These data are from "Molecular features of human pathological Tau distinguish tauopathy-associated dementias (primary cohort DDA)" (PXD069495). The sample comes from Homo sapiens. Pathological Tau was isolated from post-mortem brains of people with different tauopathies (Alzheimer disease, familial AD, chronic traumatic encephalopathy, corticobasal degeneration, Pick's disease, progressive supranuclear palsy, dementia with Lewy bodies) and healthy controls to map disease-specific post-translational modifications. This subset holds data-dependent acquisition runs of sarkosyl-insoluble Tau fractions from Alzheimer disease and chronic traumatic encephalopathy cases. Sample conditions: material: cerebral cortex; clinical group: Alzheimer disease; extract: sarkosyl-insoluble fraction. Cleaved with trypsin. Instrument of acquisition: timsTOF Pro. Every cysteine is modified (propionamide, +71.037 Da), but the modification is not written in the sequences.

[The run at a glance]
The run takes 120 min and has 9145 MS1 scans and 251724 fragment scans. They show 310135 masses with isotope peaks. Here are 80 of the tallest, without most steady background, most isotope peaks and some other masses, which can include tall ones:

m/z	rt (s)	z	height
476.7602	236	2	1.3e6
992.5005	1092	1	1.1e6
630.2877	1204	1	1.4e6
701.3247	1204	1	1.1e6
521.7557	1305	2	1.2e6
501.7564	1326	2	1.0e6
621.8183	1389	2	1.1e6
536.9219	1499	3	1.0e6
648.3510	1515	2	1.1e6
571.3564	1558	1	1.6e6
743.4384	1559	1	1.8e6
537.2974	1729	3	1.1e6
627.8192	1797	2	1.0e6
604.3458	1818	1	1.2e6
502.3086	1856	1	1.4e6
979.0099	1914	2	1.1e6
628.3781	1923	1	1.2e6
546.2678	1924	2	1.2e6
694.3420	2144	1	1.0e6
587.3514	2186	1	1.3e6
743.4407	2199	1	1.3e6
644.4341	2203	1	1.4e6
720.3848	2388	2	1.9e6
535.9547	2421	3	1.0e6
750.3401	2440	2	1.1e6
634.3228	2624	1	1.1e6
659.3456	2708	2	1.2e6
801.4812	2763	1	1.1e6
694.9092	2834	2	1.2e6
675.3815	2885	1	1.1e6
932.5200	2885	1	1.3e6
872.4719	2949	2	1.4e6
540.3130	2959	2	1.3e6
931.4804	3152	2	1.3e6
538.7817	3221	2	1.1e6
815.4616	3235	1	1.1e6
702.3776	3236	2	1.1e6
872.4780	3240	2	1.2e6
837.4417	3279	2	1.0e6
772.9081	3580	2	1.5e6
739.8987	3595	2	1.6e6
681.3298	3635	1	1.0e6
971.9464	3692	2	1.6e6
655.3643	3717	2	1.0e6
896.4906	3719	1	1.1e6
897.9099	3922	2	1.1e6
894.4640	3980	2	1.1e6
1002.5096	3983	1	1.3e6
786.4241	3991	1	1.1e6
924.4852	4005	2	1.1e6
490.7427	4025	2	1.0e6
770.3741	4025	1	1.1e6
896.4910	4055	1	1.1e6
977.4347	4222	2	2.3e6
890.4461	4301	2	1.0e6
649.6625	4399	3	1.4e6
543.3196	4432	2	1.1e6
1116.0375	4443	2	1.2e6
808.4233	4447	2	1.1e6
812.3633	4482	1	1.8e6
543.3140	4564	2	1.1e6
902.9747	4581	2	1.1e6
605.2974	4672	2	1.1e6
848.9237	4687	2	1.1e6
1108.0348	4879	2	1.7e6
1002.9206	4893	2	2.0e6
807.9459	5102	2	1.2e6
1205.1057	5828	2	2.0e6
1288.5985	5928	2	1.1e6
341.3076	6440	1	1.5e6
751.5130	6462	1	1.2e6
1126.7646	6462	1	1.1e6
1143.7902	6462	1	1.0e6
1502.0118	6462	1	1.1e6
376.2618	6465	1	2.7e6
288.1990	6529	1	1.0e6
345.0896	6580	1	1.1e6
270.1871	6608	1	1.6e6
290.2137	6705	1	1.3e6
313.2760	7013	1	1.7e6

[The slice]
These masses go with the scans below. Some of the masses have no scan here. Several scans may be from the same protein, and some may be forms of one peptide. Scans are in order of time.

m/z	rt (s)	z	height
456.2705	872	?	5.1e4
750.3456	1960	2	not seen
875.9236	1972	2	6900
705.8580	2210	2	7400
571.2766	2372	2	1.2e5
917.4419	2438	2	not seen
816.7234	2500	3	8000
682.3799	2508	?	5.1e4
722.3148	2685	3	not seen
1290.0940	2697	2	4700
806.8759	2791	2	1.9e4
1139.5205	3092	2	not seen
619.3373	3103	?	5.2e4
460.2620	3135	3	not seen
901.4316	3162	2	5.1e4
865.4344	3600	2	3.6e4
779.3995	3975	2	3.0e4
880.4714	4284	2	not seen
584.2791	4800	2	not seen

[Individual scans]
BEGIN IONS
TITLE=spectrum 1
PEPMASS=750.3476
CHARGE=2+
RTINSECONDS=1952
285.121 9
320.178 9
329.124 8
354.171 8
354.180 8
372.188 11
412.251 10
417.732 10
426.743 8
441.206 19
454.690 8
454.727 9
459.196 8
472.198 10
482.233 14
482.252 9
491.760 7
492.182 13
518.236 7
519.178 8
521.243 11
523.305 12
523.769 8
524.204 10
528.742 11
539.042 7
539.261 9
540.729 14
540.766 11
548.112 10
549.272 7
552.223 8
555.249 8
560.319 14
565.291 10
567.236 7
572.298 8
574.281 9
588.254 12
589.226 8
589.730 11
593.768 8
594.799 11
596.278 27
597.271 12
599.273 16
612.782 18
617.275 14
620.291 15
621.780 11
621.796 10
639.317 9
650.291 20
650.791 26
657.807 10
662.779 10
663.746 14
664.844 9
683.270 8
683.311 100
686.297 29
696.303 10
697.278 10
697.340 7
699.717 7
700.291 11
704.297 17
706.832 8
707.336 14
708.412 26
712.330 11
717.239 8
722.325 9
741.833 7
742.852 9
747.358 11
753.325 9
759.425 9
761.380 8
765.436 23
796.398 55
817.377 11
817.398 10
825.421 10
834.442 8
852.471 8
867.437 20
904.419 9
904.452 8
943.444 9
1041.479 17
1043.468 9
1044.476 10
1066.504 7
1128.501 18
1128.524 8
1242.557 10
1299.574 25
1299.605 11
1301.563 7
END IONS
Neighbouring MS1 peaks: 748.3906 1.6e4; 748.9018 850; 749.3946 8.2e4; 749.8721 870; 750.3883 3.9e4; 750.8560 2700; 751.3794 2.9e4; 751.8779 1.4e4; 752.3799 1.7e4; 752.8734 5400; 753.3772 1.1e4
Candidate: SIGGGSCAISGGYGSR
Conf.: near certain
Protein: Keratin, type II cytoskeletal 6B (KRT6B, P04259) (or a close relative), a common contaminant
Explained peaks: 683.311 (y7); 796.398 (y8); 686.297 (b8-H2O); 596.278 (y6); 650.791 (y14 2+ M+1); 1299.574 (y14); 867.437 (y9); 650.291 (y14 2+); 441.206 (b6-H2O); 1128.501 (y11); 704.297 (b8); 1041.479 (y10); 482.233 (y4); 621.780 (y13 2+); 521.243 (y10 2+); 372.188 (b5); 1242.557 (y13); 539.261 (y5); 904.419 (b10); 354.180 (b5-H2O); 706.832 (y15 2+); 741.833 (precursor-NH3 2+)

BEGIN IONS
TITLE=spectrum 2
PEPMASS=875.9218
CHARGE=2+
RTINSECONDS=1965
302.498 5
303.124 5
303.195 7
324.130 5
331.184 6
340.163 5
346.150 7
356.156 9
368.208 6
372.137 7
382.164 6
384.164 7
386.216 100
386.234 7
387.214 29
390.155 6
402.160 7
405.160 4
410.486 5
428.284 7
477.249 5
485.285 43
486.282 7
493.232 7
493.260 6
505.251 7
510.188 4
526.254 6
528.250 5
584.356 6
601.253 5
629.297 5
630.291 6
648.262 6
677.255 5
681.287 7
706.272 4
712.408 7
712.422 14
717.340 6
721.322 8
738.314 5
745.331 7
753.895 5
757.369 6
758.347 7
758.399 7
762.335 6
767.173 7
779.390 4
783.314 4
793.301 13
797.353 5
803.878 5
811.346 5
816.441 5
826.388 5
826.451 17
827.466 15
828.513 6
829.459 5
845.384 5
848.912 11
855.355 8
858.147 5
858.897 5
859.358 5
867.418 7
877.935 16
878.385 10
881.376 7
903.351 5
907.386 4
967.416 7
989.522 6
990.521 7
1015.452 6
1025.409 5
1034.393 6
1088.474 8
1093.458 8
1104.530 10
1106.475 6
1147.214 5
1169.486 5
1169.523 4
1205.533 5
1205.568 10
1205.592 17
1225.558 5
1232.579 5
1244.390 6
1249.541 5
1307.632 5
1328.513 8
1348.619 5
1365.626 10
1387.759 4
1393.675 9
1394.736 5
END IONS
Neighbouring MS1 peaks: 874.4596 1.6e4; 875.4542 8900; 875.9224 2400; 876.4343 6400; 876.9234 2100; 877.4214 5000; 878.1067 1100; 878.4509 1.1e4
Candidate: AASQSTTDYNQVVPNR
Conf.: near certain
Protein: Rho GTPase-activating protein 21 (ARHGAP21, Q5T5U3)
Explained peaks: 386.216 (y3); 485.285 (y4); 826.451 (y7); 1205.592 (y10); 1365.626 (b13); 1104.530 (y9); 1393.675 (y12); 712.408 (y6); 867.418 (precursor-NH3 2+); 990.521 (y8 M+1); 989.522 (y8); 368.208 (y3-H2O); 762.335 (b8); 584.356 (y5); 340.163 (b4-H2O); 528.250 (b6-H2O); 1249.541 (b12-NH3); 629.297 (b7-H2O); 1348.619 (b13-NH3); 405.160 (internal STTD); 907.386 (b9-H2O)

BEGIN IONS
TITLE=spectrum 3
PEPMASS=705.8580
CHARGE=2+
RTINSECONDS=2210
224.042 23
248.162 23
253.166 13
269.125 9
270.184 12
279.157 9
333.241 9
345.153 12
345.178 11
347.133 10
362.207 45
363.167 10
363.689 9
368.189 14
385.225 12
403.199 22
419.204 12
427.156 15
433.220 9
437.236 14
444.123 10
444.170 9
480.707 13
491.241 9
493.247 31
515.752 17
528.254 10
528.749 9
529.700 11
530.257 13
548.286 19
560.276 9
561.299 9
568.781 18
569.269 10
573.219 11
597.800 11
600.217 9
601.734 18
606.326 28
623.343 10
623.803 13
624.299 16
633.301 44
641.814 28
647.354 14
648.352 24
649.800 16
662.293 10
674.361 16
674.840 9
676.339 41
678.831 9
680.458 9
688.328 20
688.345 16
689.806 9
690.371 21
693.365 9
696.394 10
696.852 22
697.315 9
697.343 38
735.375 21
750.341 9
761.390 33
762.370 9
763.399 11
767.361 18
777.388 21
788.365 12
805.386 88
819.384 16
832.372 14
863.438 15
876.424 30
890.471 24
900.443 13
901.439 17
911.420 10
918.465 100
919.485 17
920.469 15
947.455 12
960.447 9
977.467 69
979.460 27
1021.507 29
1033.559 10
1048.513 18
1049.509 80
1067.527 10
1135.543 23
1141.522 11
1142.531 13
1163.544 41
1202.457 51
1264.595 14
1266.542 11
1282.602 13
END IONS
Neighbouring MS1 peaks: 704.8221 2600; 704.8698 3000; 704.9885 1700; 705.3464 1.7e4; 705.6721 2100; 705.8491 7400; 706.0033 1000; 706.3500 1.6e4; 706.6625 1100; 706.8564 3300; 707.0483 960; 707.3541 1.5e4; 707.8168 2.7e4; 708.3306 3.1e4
Candidate: LRDYQELMNTK
Conf.: near certain
Protein: Keratin, type II cytoskeletal 1 (KRT1, P04264) (or a close relative), a common contaminant
Explained peaks: 918.465 (b7); 805.386 (b6); 1049.509 (b8); 362.207 (y3); 676.339 (b5); 1163.544 (b9); 697.343 (precursor-NH3 2+); 493.247 (y4); 606.326 (y5); 890.471 (a7); 648.352 (a5); 248.162 (y2); 403.199 (b6 2+); 696.852 (precursor-H2O 2+); 777.388 (a6); 735.375 (y6); 548.286 (b4); 901.439 (b7-NH3); 624.299 (b10-NH3 2+); 863.438 (y7); 1264.595 (b10); 368.189 (y6 2+); 623.803 (b10-H2O 2+); 900.443 (b7-H2O); 253.166 (b2-NH3); 1142.531 (y9 M+1); 788.365 (b6-NH3); 385.225 (b3); 345.178 (y3-NH3); 1141.522 (y9)

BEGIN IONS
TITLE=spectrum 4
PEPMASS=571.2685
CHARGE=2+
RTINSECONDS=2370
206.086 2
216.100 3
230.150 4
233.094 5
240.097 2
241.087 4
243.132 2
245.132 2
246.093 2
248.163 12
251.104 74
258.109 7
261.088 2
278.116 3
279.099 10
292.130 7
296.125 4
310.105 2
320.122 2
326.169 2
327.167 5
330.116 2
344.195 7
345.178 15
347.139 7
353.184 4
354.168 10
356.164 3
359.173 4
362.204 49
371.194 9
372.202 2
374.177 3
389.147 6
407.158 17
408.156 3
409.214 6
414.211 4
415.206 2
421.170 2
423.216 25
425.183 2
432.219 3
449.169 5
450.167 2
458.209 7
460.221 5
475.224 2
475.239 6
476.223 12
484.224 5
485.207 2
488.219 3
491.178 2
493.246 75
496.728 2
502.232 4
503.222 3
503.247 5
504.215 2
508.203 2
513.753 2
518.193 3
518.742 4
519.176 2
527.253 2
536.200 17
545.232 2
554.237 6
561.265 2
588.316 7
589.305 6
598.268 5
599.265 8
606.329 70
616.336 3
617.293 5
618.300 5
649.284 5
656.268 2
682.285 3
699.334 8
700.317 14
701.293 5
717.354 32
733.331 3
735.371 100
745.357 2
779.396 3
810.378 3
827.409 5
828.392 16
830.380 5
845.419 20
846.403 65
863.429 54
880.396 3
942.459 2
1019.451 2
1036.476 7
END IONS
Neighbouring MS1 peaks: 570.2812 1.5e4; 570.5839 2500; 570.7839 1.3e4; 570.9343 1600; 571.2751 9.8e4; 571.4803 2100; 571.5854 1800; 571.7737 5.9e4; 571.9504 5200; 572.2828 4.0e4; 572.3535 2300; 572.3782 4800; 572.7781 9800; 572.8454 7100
Compared with scan 3, the neutral mass is about 269.18 Da lighter. Shared peaks include that scan's y2, y3, y4, y5, y6 and y7. Moved by the same mass: scan 3's b4 to 279.099 (b2 here), b5 to 407.158 (b3 here), b6 to 536.200 (b4 here), b7 to 649.284 (b5 here).
Candidate: DYQELMNTK
Conf.: near certain
Protein: Keratin, type II cytoskeletal 1 (KRT1, P04264) (or a close relative), a common contaminant
Explained peaks: 735.371 (y6); 493.246 (y4); 251.104 (a2); 606.329 (y5); 846.403 (y7-NH3); 863.429 (y7); 362.204 (y3); 717.354 (y6-H2O); 423.216 (y7-H2O 2+); 845.419 (y7-H2O); 407.158 (b3); 536.200 (b4); 345.178 (y3-NH3); 248.163 (y2); 476.223 (y4-NH3); 279.099 (b2); 371.194 (internal QEL); 258.109 (internal QE); 347.139 (internal MNT); 344.195 (y3-H2O); 588.316 (y5-H2O); 292.130 (internal YQ); 475.239 (y4-H2O); 389.147 (b3-H2O); 589.305 (y5-NH3); 460.221 (internal LMNT); 649.284 (b5); 502.232 (internal QELM); 359.173 (internal LMN); 230.150 (y2-H2O); 353.184 (internal QEL-H2O); 488.219 (internal ELMN); 518.193 (b4-H2O); 374.177 (internal ELM); 216.100 (internal NT); 432.219 (y7 2+); 356.164 (internal ELM-H2O); 246.093 (internal MN); 508.203 (a4); 421.170 (internal YQE); 519.176 (b4-NH3); 261.088 (b2-H2O); 240.097 (internal QE-H2O); 513.753 (y8 2+); 245.132 (internal LM)

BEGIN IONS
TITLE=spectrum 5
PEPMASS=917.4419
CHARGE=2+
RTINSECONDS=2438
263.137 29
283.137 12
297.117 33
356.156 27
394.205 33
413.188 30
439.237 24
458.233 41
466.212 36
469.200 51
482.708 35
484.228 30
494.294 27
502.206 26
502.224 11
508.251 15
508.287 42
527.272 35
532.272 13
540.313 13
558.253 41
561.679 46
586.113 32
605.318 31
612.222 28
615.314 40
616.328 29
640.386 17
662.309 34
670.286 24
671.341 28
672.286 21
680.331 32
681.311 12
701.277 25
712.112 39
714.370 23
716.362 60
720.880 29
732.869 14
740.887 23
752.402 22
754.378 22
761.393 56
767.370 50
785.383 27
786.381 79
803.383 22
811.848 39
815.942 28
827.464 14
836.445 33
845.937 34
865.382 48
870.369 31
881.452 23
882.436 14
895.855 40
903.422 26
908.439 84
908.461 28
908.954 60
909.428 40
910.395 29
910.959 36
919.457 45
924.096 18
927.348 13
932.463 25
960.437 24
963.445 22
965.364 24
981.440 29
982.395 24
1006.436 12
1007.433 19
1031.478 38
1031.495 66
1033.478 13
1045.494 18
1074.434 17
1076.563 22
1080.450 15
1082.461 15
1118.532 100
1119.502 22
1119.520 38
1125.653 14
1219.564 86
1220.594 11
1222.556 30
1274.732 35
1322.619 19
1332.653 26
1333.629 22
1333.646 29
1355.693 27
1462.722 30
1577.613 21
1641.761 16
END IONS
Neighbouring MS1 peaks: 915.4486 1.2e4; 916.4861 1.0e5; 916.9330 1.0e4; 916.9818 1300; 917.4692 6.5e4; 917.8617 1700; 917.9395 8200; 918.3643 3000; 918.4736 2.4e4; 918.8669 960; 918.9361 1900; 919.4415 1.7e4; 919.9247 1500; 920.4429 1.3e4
Candidate: SASQGALTSPSVSFSN(deam)HR
Conf.: long shot
Could also be: SASQGALTSPSVSFSNHR(cit) (long shot)
Protein: Rho GTPase-activating protein 21 (ARHGAP21, Q5T5U3), if the peptide is right
Explained peaks (first sequence): 1118.532 (y10); 1219.564 (y11); 908.439 (precursor-H2O 2+); 786.381 (y15-NH3 2+); 1031.495 (y9); 716.362 (b8); 615.314 (b7); 1333.646 (y12 M+1); 785.383 (b9-H2O); 356.156 (b4-H2O); 1332.653 (y12); 803.383 (b9); 1641.761 (b17-H2O); 882.436 (b10-H2O); 502.224 (b6)

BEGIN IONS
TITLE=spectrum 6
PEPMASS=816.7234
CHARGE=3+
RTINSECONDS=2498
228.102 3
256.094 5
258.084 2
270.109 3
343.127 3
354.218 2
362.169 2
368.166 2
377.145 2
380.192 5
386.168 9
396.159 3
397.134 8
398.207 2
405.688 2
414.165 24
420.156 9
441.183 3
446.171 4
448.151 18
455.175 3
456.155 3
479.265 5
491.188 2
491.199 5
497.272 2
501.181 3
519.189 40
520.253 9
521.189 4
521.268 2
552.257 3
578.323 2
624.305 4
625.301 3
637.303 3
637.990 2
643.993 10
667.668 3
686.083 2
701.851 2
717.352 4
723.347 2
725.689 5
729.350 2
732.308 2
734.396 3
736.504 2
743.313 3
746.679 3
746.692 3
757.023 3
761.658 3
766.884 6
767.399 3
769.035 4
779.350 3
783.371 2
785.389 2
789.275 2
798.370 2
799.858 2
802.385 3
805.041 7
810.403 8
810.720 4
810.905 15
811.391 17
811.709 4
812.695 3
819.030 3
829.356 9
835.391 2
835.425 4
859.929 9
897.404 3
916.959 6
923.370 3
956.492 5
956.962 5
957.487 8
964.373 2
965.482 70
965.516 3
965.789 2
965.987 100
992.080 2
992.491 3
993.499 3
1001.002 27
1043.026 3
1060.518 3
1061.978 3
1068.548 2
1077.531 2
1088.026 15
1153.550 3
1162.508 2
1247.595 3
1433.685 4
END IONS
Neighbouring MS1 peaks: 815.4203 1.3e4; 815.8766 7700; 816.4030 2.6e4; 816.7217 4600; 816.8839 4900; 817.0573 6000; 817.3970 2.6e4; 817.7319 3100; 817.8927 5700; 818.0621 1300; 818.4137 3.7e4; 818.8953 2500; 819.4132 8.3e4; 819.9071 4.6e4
Candidate: SGECAPNVSVSVSTSHTTISGGGSR
Conf.: very likely
Protein: Keratin, type II cytoskeletal 1 (KRT1, P04264) (or a close relative), a common contaminant
Explained peaks: 965.987 (y20 2+ M+1); 965.482 (y20 2+); 519.189 (b5); 1001.002 (y21 2+); 448.151 (b4); 1088.026 (y22 2+); 810.905 (y17 2+ M+1); 420.156 (a4); 859.929 (y18 2+); 829.356 (b8); 520.253 (y6); 810.403 (y17 2+); 916.959 (y19 2+); 766.884 (y16 2+); 725.689 (y22 3+); 956.962 (y20-NH3 2+); 256.094 (b3-H2O); 956.492 (y20-H2O 2+); 810.720 (precursor-H2O 3+); 835.425 (y9); 624.305 (y13 2+); 717.352 (y15 2+); 1433.685 (y15); 501.181 (b5-H2O); 1247.595 (y13); 992.491 (y21-NH3 2+); 798.370 (b16-H2O 2+); 497.272 (internal PNVSV); 491.188 (a5)

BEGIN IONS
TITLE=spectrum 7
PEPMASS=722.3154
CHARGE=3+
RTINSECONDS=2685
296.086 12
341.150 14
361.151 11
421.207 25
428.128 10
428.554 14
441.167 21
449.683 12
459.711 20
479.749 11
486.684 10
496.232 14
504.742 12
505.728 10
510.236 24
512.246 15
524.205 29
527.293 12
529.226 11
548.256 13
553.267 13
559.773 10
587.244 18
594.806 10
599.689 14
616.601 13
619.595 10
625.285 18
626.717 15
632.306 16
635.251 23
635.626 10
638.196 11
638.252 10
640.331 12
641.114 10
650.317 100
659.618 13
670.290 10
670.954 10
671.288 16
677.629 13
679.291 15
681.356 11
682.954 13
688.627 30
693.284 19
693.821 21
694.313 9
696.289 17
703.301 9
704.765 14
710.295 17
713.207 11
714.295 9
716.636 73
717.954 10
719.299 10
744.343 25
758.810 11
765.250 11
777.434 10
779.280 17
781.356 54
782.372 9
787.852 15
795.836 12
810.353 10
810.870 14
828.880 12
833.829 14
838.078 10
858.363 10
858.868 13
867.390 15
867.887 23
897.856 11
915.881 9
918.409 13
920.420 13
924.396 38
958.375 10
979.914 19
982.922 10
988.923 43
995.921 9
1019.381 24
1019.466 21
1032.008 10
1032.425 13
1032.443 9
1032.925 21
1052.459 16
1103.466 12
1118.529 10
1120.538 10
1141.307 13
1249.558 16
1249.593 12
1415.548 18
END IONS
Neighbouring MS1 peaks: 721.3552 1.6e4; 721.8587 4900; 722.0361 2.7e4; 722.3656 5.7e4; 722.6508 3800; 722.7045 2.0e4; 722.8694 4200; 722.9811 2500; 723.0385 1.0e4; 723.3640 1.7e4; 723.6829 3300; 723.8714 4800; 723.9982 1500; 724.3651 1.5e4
Candidate: TSEDNMTHMVTHMPDQYK
Conf.: near certain
Protein: Rho GTPase-activating protein 21 (ARHGAP21, Q5T5U3)
Explained peaks: 650.317 (y5); 716.636 (precursor-NH3 3+); 781.356 (y6); 988.923 (y16 2+); 924.396 (y15 2+); 688.627 (y17 3+); 524.205 (b9 2+); 744.343 (y12 2+); 421.207 (y3-NH3); 510.236 (y8 2+); 1019.466 (y8); 693.821 (y11 2+); 459.711 (y7 2+); 979.914 (y16-H2O 2+); 625.285 (y10 2+); 779.280 (b7); 1249.558 (y10); 632.306 (y5-H2O); 858.868 (y14-NH3 2+ M+1); 553.267 (y4); 616.601 (y15 3+); 659.618 (y16 3+); 918.409 (y7); 858.363 (y14-NH3 2+); 1118.529 (y9); 559.773 (y9 2+); 915.881 (y15-NH3 2+); 1032.443 (y17 2+)

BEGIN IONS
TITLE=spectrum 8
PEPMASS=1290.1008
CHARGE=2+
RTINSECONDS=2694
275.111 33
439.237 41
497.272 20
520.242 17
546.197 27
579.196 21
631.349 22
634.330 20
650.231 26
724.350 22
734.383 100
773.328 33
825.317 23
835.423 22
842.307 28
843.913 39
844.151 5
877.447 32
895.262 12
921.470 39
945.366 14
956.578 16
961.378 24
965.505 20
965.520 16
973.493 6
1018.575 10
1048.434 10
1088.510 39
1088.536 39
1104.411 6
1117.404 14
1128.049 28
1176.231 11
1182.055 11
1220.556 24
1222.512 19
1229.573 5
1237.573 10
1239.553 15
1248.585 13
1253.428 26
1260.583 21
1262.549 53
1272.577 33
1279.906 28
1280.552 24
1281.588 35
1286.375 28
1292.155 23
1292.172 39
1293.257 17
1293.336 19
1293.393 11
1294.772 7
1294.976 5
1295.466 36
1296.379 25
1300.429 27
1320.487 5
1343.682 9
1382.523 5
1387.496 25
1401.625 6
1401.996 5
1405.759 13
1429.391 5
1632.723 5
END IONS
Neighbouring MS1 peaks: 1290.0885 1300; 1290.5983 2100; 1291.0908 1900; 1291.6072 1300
Relative to scan 6, the neutral mass is about 131.04 Da heavier. Shared peaks include scan 6's y6 and y9. Shifted by that mass: that scan's b4 to 579.196 (b5 here), b5 to 650.231 (b6 here).
Candidate: MSGECAPNVSVSVSTSHTTISGGGSR
Conf.: toss-up
Protein: Keratin, type II cytoskeletal 1 (KRT1, P04264) (or a close relative), a common contaminant, if the peptide is right
Explained peaks: 734.383 (y8); 1281.588 (precursor-NH3 2+); 650.231 (b6); 835.423 (y9); 579.196 (b5); 520.242 (y6); 1401.625 (b14-H2O); 1229.573 (y13-H2O)

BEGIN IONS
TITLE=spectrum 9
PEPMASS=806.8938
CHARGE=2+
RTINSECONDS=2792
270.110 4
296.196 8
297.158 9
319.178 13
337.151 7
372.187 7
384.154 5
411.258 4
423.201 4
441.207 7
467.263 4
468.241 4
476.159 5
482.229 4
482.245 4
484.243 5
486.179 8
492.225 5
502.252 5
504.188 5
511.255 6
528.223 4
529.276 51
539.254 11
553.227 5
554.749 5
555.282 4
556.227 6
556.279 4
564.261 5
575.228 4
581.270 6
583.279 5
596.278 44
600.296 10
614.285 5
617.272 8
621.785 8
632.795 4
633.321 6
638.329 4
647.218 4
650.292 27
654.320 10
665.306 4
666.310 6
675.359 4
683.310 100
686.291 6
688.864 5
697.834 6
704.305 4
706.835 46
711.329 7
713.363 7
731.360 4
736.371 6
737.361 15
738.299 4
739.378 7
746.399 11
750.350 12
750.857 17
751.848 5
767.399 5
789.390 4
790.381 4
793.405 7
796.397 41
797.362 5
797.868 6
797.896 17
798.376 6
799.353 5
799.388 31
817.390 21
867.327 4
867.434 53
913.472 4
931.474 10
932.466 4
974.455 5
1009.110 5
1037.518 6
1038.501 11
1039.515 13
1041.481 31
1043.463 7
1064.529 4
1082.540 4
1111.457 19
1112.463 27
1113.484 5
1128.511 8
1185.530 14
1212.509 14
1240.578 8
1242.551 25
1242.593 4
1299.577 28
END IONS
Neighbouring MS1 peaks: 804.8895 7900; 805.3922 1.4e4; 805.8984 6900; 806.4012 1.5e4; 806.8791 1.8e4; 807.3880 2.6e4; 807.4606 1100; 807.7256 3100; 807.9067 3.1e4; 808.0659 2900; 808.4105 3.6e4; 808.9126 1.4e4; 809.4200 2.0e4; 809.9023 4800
Relative to scan 1, the neutral mass is about 113.09 Da heavier. The peaks in common include that scan's y9, y10, y11, y13, y13 2+, y14, y14 2+ and y15 2+. Shifted by that mass: scan 1's b8 to 817.390 (b9 here).
Candidate: ISIGGGSCAISGGYGSR
Conf.: near certain
Protein: Keratin, type II cytoskeletal 6B (KRT6B, P04259) (or a close relative), a common contaminant
Explained peaks: 683.310 (y7); 867.434 (y9); 706.835 (y15 2+); 596.278 (y6); 796.397 (y8); 1041.481 (y10); 799.388 (b9-H2O); 1299.577 (y14); 650.292 (y14 2+); 1242.551 (y13); 817.390 (b9); 797.896 (precursor-H2O 2+); 750.857 (y16 2+ M+1); 1185.530 (y12); 319.178 (y3); 750.350 (y16 2+); 539.254 (y5); 1128.511 (y11); 296.196 (b3-H2O); 621.785 (y13 2+); 798.376 (precursor-NH3 2+); 697.834 (y15-H2O 2+); 789.390 (a9); 665.306 (y7-H2O); 467.263 (b6-H2O)

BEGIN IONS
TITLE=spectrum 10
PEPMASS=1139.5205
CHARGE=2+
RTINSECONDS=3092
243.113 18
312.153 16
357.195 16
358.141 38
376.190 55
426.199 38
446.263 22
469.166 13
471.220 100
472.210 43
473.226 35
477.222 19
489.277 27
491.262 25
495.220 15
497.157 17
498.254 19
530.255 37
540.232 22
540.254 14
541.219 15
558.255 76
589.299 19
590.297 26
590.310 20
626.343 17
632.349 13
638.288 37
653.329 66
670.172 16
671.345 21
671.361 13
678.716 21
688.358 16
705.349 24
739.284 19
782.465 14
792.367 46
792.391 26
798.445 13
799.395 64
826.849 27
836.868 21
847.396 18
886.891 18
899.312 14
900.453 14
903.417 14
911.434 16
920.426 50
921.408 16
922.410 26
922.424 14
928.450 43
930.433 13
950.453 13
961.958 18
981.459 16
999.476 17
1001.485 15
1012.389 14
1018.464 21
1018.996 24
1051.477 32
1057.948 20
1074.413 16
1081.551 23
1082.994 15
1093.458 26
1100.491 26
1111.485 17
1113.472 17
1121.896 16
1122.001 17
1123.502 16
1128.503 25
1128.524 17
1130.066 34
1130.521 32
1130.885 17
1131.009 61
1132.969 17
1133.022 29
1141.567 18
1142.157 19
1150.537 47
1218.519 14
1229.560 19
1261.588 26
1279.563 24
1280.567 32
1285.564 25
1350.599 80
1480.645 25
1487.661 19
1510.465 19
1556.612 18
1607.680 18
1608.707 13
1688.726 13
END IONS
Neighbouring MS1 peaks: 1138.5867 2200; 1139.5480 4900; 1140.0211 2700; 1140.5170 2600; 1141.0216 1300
Candidate: NQDLSLQEAETEQSDTLDNK
Conf.: near certain
Protein: Rho GTPase-activating protein 21 (ARHGAP21, Q5T5U3)
Explained peaks: 471.220 (b4); 1350.599 (y12); 558.255 (b5); 653.329 (b6-H2O); 799.395 (b7); 1131.009 (precursor-NH3 2+); 376.190 (y3); 920.426 (y8); 1150.537 (y10); 792.367 (y7); 928.450 (b8); 358.141 (b3); 530.255 (a5); 1130.521 (precursor-H2O 2+); 1280.567 (y11 M+1); 1279.563 (y11); 705.349 (y6); 540.232 (b5-H2O); 1018.464 (y18 2+); 671.345 (b6); 590.310 (y5); 1229.560 (b11); 243.113 (b2); 1607.680 (y14); 999.476 (b9); 1111.485 (b10-NH3); 1128.524 (b10); 981.459 (b9-H2O); 541.219 (b5-NH3); 903.417 (y8-NH3); 1688.726 (b15)

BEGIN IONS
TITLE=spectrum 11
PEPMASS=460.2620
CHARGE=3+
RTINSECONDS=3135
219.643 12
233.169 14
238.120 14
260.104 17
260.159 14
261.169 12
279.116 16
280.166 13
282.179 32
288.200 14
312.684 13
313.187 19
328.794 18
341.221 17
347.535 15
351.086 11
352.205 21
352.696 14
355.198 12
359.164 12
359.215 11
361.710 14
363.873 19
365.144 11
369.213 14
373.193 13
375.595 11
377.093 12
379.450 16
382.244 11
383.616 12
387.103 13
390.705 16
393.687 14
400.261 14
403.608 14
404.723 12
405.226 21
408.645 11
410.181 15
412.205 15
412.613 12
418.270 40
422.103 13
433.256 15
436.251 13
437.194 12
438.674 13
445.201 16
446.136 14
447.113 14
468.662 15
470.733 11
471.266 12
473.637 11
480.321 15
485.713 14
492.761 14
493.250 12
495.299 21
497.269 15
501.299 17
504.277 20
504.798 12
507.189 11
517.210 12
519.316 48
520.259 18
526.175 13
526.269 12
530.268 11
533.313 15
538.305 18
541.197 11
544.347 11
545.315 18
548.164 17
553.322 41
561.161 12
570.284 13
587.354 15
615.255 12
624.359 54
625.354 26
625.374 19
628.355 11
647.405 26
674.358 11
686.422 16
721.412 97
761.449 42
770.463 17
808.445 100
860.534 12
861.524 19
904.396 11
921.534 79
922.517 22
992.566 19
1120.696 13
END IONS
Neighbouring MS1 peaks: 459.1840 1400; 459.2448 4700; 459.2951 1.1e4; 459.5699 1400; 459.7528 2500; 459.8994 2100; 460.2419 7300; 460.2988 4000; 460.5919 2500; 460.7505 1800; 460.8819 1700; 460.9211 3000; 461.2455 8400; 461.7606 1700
Candidate: AAFPALSPAQLHR
Conf.: near certain
Protein: Ras-associating and dilute domain-containing protein (RADIL, Q96JH8)
Explained peaks: 808.445 (y7); 721.412 (y6); 921.534 (y8); 624.359 (y5); 553.322 (y4); 992.566 (y9); 313.187 (internal AQL); 545.315 (y10 2+); 352.696 (y6-NH3 2+); 369.213 (internal PALS); 312.684 (y5 2+); 404.723 (y7 2+)

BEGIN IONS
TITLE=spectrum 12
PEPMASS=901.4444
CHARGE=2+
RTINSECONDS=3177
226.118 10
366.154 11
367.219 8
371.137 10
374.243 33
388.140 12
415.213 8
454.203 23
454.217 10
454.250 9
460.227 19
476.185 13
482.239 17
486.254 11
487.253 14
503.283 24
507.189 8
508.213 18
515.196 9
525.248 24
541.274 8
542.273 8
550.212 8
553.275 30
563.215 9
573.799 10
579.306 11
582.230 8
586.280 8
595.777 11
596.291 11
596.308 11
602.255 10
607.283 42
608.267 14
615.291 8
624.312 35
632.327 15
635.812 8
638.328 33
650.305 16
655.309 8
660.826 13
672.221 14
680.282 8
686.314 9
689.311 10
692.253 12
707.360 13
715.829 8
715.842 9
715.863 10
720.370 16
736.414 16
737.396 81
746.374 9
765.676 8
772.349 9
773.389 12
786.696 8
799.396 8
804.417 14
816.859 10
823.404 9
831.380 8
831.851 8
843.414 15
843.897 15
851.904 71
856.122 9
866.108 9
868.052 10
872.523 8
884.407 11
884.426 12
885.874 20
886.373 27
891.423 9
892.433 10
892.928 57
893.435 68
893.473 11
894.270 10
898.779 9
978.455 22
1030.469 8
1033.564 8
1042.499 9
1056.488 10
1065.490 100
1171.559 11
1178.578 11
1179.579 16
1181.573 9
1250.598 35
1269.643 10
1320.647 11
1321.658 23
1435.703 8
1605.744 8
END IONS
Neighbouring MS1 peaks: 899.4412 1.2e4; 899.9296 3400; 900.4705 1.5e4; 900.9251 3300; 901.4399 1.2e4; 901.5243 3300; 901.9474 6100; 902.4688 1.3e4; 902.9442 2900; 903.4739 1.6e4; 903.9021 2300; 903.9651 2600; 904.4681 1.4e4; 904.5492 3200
Candidate: VPGNNAAISSMQEELNK
Conf.: near certain
Protein: Rho GTPase-activating protein 21 (ARHGAP21, Q5T5U3)
Explained peaks: 1065.490 (y9); 737.396 (b8); 851.904 (y16 2+); 893.435 (b10-H2O); 892.928 (precursor-NH3 2+); 607.283 (b7-NH3); 624.312 (b7); 374.243 (y3); 553.275 (b6); 503.283 (y4); 454.203 (internal PGNNA); 978.455 (y8); 482.239 (b5); 1179.579 (y10 M+1); 720.370 (b8-NH3); 632.327 (y5); 660.826 (y12 2+); 486.254 (y4-NH3); 1178.578 (y10); 1320.647 (y12); 892.433 (precursor-H2O 2+); 1042.499 (b11); 891.423 (y7); 1605.744 (y15); 615.291 (y5-NH3)

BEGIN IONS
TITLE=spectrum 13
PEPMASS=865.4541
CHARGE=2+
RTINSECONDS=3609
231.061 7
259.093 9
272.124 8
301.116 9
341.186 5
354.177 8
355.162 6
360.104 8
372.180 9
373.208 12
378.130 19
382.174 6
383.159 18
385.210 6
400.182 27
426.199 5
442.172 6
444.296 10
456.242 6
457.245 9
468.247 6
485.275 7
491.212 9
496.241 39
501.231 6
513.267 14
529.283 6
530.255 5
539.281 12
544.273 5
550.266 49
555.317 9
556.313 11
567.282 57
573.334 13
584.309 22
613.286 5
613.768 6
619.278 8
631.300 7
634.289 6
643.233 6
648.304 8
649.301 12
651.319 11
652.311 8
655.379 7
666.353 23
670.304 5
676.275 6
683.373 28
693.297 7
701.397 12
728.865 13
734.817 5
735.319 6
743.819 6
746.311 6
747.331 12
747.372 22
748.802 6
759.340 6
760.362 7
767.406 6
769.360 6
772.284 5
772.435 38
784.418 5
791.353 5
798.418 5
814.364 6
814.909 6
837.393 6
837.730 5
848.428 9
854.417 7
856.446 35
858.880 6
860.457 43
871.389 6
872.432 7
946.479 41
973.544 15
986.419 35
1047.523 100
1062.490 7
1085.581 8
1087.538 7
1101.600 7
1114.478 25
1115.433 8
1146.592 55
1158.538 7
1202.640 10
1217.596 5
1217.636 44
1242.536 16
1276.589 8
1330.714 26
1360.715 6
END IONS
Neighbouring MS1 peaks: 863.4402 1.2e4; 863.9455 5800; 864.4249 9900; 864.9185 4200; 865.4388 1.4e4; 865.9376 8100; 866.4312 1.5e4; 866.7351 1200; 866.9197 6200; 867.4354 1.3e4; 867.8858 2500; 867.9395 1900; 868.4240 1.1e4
Candidate: QDGVLAVTCAQEGVIR
Conf.: near certain
Protein: Acyl-coenzyme A thioesterase 8 (ACOT8, O14734)
Explained peaks: 1047.523 (y9); 567.282 (b6-NH3); 1146.592 (y10); 1217.636 (y11); 946.479 (y8); 496.241 (b5-NH3); 772.435 (y7); 856.446 (precursor-H2O 2+); 683.373 (b7); 400.182 (b4); 1330.714 (y12); 666.353 (b7-NH3); 584.309 (b6); 383.159 (b4-NH3); 513.267 (b5); 573.334 (y5); 701.397 (y6); 556.313 (y5-NH3); 444.296 (y4); 301.116 (b3); 555.317 (y5-H2O); 272.124 (internal DGV); 655.379 (a7); 485.275 (a5); 382.174 (b4-H2O); 767.406 (b8-NH3); 385.210 (internal DGVL); 784.418 (b8)

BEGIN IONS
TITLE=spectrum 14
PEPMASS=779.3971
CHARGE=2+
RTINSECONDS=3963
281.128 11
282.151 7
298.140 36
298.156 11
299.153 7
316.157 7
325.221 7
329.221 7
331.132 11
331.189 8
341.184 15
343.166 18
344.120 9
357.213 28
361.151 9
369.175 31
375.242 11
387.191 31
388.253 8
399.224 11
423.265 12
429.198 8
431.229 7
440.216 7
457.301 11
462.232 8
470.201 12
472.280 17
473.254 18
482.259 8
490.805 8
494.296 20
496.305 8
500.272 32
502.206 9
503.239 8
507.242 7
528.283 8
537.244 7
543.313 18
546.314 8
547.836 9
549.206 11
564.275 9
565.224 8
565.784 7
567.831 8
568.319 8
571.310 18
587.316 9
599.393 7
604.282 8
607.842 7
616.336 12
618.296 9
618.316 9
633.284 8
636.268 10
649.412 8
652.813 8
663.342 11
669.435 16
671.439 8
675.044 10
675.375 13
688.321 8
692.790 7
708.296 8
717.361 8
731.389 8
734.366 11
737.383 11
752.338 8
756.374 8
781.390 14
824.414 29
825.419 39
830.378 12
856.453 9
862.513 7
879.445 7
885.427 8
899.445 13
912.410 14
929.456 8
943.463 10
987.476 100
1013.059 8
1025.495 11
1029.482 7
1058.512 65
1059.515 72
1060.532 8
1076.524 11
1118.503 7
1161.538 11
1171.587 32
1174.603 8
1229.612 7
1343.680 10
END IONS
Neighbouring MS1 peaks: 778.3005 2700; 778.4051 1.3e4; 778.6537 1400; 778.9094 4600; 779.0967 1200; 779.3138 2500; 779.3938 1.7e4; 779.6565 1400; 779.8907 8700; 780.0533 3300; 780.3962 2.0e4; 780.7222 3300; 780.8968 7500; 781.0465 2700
Candidate: DVTALAYSQDAYLK
Conf.: near certain
Protein: Rho GTPase-activating protein 21 (ARHGAP21, Q5T5U3)
Explained peaks: 987.476 (y8); 1059.515 (y9 M+1); 1058.512 (y9); 298.140 (b3-H2O); 500.272 (b5); 1171.587 (y10); 369.175 (b4-H2O); 387.191 (b4); 824.414 (y7); 357.213 (internal TALA); 494.296 (y4); 543.313 (a6); 571.310 (b6); 472.280 (a5); 423.265 (y3); 734.366 (b7); 663.342 (y12-H2O 2+); 737.383 (y6); 1343.680 (y12); 482.259 (b5-H2O); 1118.503 (b11-NH3)

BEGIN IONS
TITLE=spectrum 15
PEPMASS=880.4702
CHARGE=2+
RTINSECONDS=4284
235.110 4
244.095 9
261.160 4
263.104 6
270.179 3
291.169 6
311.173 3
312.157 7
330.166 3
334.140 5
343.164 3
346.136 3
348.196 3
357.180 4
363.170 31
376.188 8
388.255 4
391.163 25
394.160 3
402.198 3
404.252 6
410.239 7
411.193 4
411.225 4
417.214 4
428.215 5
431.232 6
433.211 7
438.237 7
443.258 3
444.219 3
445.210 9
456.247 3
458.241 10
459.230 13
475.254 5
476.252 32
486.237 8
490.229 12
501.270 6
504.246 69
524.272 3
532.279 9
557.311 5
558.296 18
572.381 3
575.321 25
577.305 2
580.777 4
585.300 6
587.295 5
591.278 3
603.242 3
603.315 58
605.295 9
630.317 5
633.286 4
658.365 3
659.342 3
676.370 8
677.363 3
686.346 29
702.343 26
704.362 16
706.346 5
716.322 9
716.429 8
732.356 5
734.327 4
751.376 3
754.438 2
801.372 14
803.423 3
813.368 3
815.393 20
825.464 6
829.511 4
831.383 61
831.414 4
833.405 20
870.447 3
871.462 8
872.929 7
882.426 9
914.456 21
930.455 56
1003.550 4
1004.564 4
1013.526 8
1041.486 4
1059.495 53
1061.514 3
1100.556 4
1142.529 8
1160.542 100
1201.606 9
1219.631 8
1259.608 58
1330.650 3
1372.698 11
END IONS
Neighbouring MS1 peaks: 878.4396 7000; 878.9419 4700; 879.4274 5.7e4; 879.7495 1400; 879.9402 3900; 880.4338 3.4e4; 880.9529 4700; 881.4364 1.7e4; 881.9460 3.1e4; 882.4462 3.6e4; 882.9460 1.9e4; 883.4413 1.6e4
Candidate: QVAELSECIGSALIQK
Conf.: very likely
Protein: Long-chain-fatty-acid--CoA ligase 1 (ACSL1, P33121)
Explained peaks: 1259.608 (b12); 558.296 (y10-NH3 2+); 1372.698 (b13); 1201.606 (y11-H2O); 871.462 (precursor-H2O 2+); 716.429 (y7); 1219.631 (y11); 428.215 (b4); 1003.550 (y9); 388.255 (y3); 411.193 (b4-NH3); 829.511 (y8); 572.381 (y5); 524.272 (b5-NH3)

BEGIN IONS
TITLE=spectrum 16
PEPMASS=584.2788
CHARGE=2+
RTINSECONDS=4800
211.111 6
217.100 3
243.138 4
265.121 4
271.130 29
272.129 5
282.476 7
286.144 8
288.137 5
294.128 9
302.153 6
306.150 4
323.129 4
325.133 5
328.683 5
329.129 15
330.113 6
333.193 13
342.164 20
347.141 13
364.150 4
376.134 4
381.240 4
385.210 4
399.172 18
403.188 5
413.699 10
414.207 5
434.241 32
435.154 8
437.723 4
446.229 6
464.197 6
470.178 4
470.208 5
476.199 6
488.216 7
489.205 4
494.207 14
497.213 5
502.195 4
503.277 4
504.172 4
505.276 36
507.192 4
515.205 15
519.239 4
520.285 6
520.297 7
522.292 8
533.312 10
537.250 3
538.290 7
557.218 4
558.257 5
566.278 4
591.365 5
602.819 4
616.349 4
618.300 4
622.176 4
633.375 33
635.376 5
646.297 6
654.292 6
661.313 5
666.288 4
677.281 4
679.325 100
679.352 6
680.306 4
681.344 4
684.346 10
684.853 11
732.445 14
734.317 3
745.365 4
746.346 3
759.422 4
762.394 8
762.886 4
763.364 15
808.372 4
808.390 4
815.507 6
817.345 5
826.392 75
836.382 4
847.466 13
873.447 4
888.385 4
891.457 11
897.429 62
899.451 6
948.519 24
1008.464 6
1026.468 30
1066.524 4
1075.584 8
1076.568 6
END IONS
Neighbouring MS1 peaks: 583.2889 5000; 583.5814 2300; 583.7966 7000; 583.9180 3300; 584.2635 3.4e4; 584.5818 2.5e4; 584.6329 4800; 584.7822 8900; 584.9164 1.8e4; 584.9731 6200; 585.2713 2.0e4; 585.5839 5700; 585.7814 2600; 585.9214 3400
Candidate: (ac)-VEAFCATWK
Conf.: near certain
Protein: Fatty acid-binding protein, brain (FABP7, O15540)
Explained peaks: 679.325 (y5); 826.392 (y6); 897.429 (y7); 505.276 (y4); 434.241 (y3); 1026.468 (y8); 271.130 (b2); 342.164 (b3); 329.129 (internal CAT-H2O); 494.207 (internal FCAT); 333.193 (y2); 347.141 (internal CAT); 413.699 (y6 2+); 1008.464 (y8-H2O); 464.197 (internal AFCA); 661.313 (y5-H2O); 288.137 (internal TW); 817.345 (b7-H2O); 243.138 (a2); 808.390 (y6-H2O); 734.317 (b6)
Apparently also in the isolation window: EVGVYEALKDDSWLK [z=3] - 385.210 (b4); 533.312 (y4); 763.364 (y6); 891.457 (y7); 1075.584 (y9)

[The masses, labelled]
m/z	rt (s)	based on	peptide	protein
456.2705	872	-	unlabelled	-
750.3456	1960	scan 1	SIGGGSCAISGGYGSR	KRT6B (or a close relative), a contaminant
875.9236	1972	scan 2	AASQSTTDYNQVVPNR	ARHGAP21
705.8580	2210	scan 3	LRDYQELMNTK	KRT1 (or a close relative), a contaminant
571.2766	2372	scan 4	DYQELMNTK	KRT1 (or a close relative), a contaminant
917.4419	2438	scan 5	SASQGALTSPSVSFSN(deam)HR (only a guess)	ARHGAP21, if the peptide is right
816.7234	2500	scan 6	SGECAPNVSVSVSTSHTTISGGGSR	KRT1 (or a close relative), a contaminant
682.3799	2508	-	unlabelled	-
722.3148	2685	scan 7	TSEDNMTHMVTHMPDQYK	ARHGAP21
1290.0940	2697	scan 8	MSGECAPNVSVSVSTSHTTISGGGSR (uncertain)	KRT1 (or a close relative), a contaminant, if the peptide is right
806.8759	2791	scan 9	ISIGGGSCAISGGYGSR	KRT6B (or a close relative), a contaminant
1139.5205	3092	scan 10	NQDLSLQEAETEQSDTLDNK	ARHGAP21
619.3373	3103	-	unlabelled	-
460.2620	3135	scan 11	AAFPALSPAQLHR	RADIL
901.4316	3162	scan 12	VPGNNAAISSMQEELNK	ARHGAP21
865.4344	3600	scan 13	QDGVLAVTCAQEGVIR	ACOT8
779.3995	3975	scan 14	DVTALAYSQDAYLK	ARHGAP21
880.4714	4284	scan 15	QVAELSECIGSALIQK	ACSL1
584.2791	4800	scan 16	(ac)-VEAFCATWK	FABP7

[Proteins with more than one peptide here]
- Scans 1 and 9: 2 peptides of Keratin, type II cytoskeletal 6B (KRT6B, P04259), a common contaminant. These scans cover residues 70-86 of its 564 residues. Each could also come from a close relative.
- Scans 2, 7, 10, 12 and 14: 5 peptides of Rho GTPase-activating protein 21 (ARHGAP21, Q5T5U3). These scans cover residues 171-184, 417-432, 713-732, 1185-1201 and 1309-1326 of its 1958 residues. Scan 5 may belong here too.
- Scans 3, 4 and 6: 3 peptides of Keratin, type II cytoskeletal 1 (KRT1, P04264), a common contaminant. These scans cover residues 462-472 and 494-518 of its 644 residues. Scan 8 may belong here too.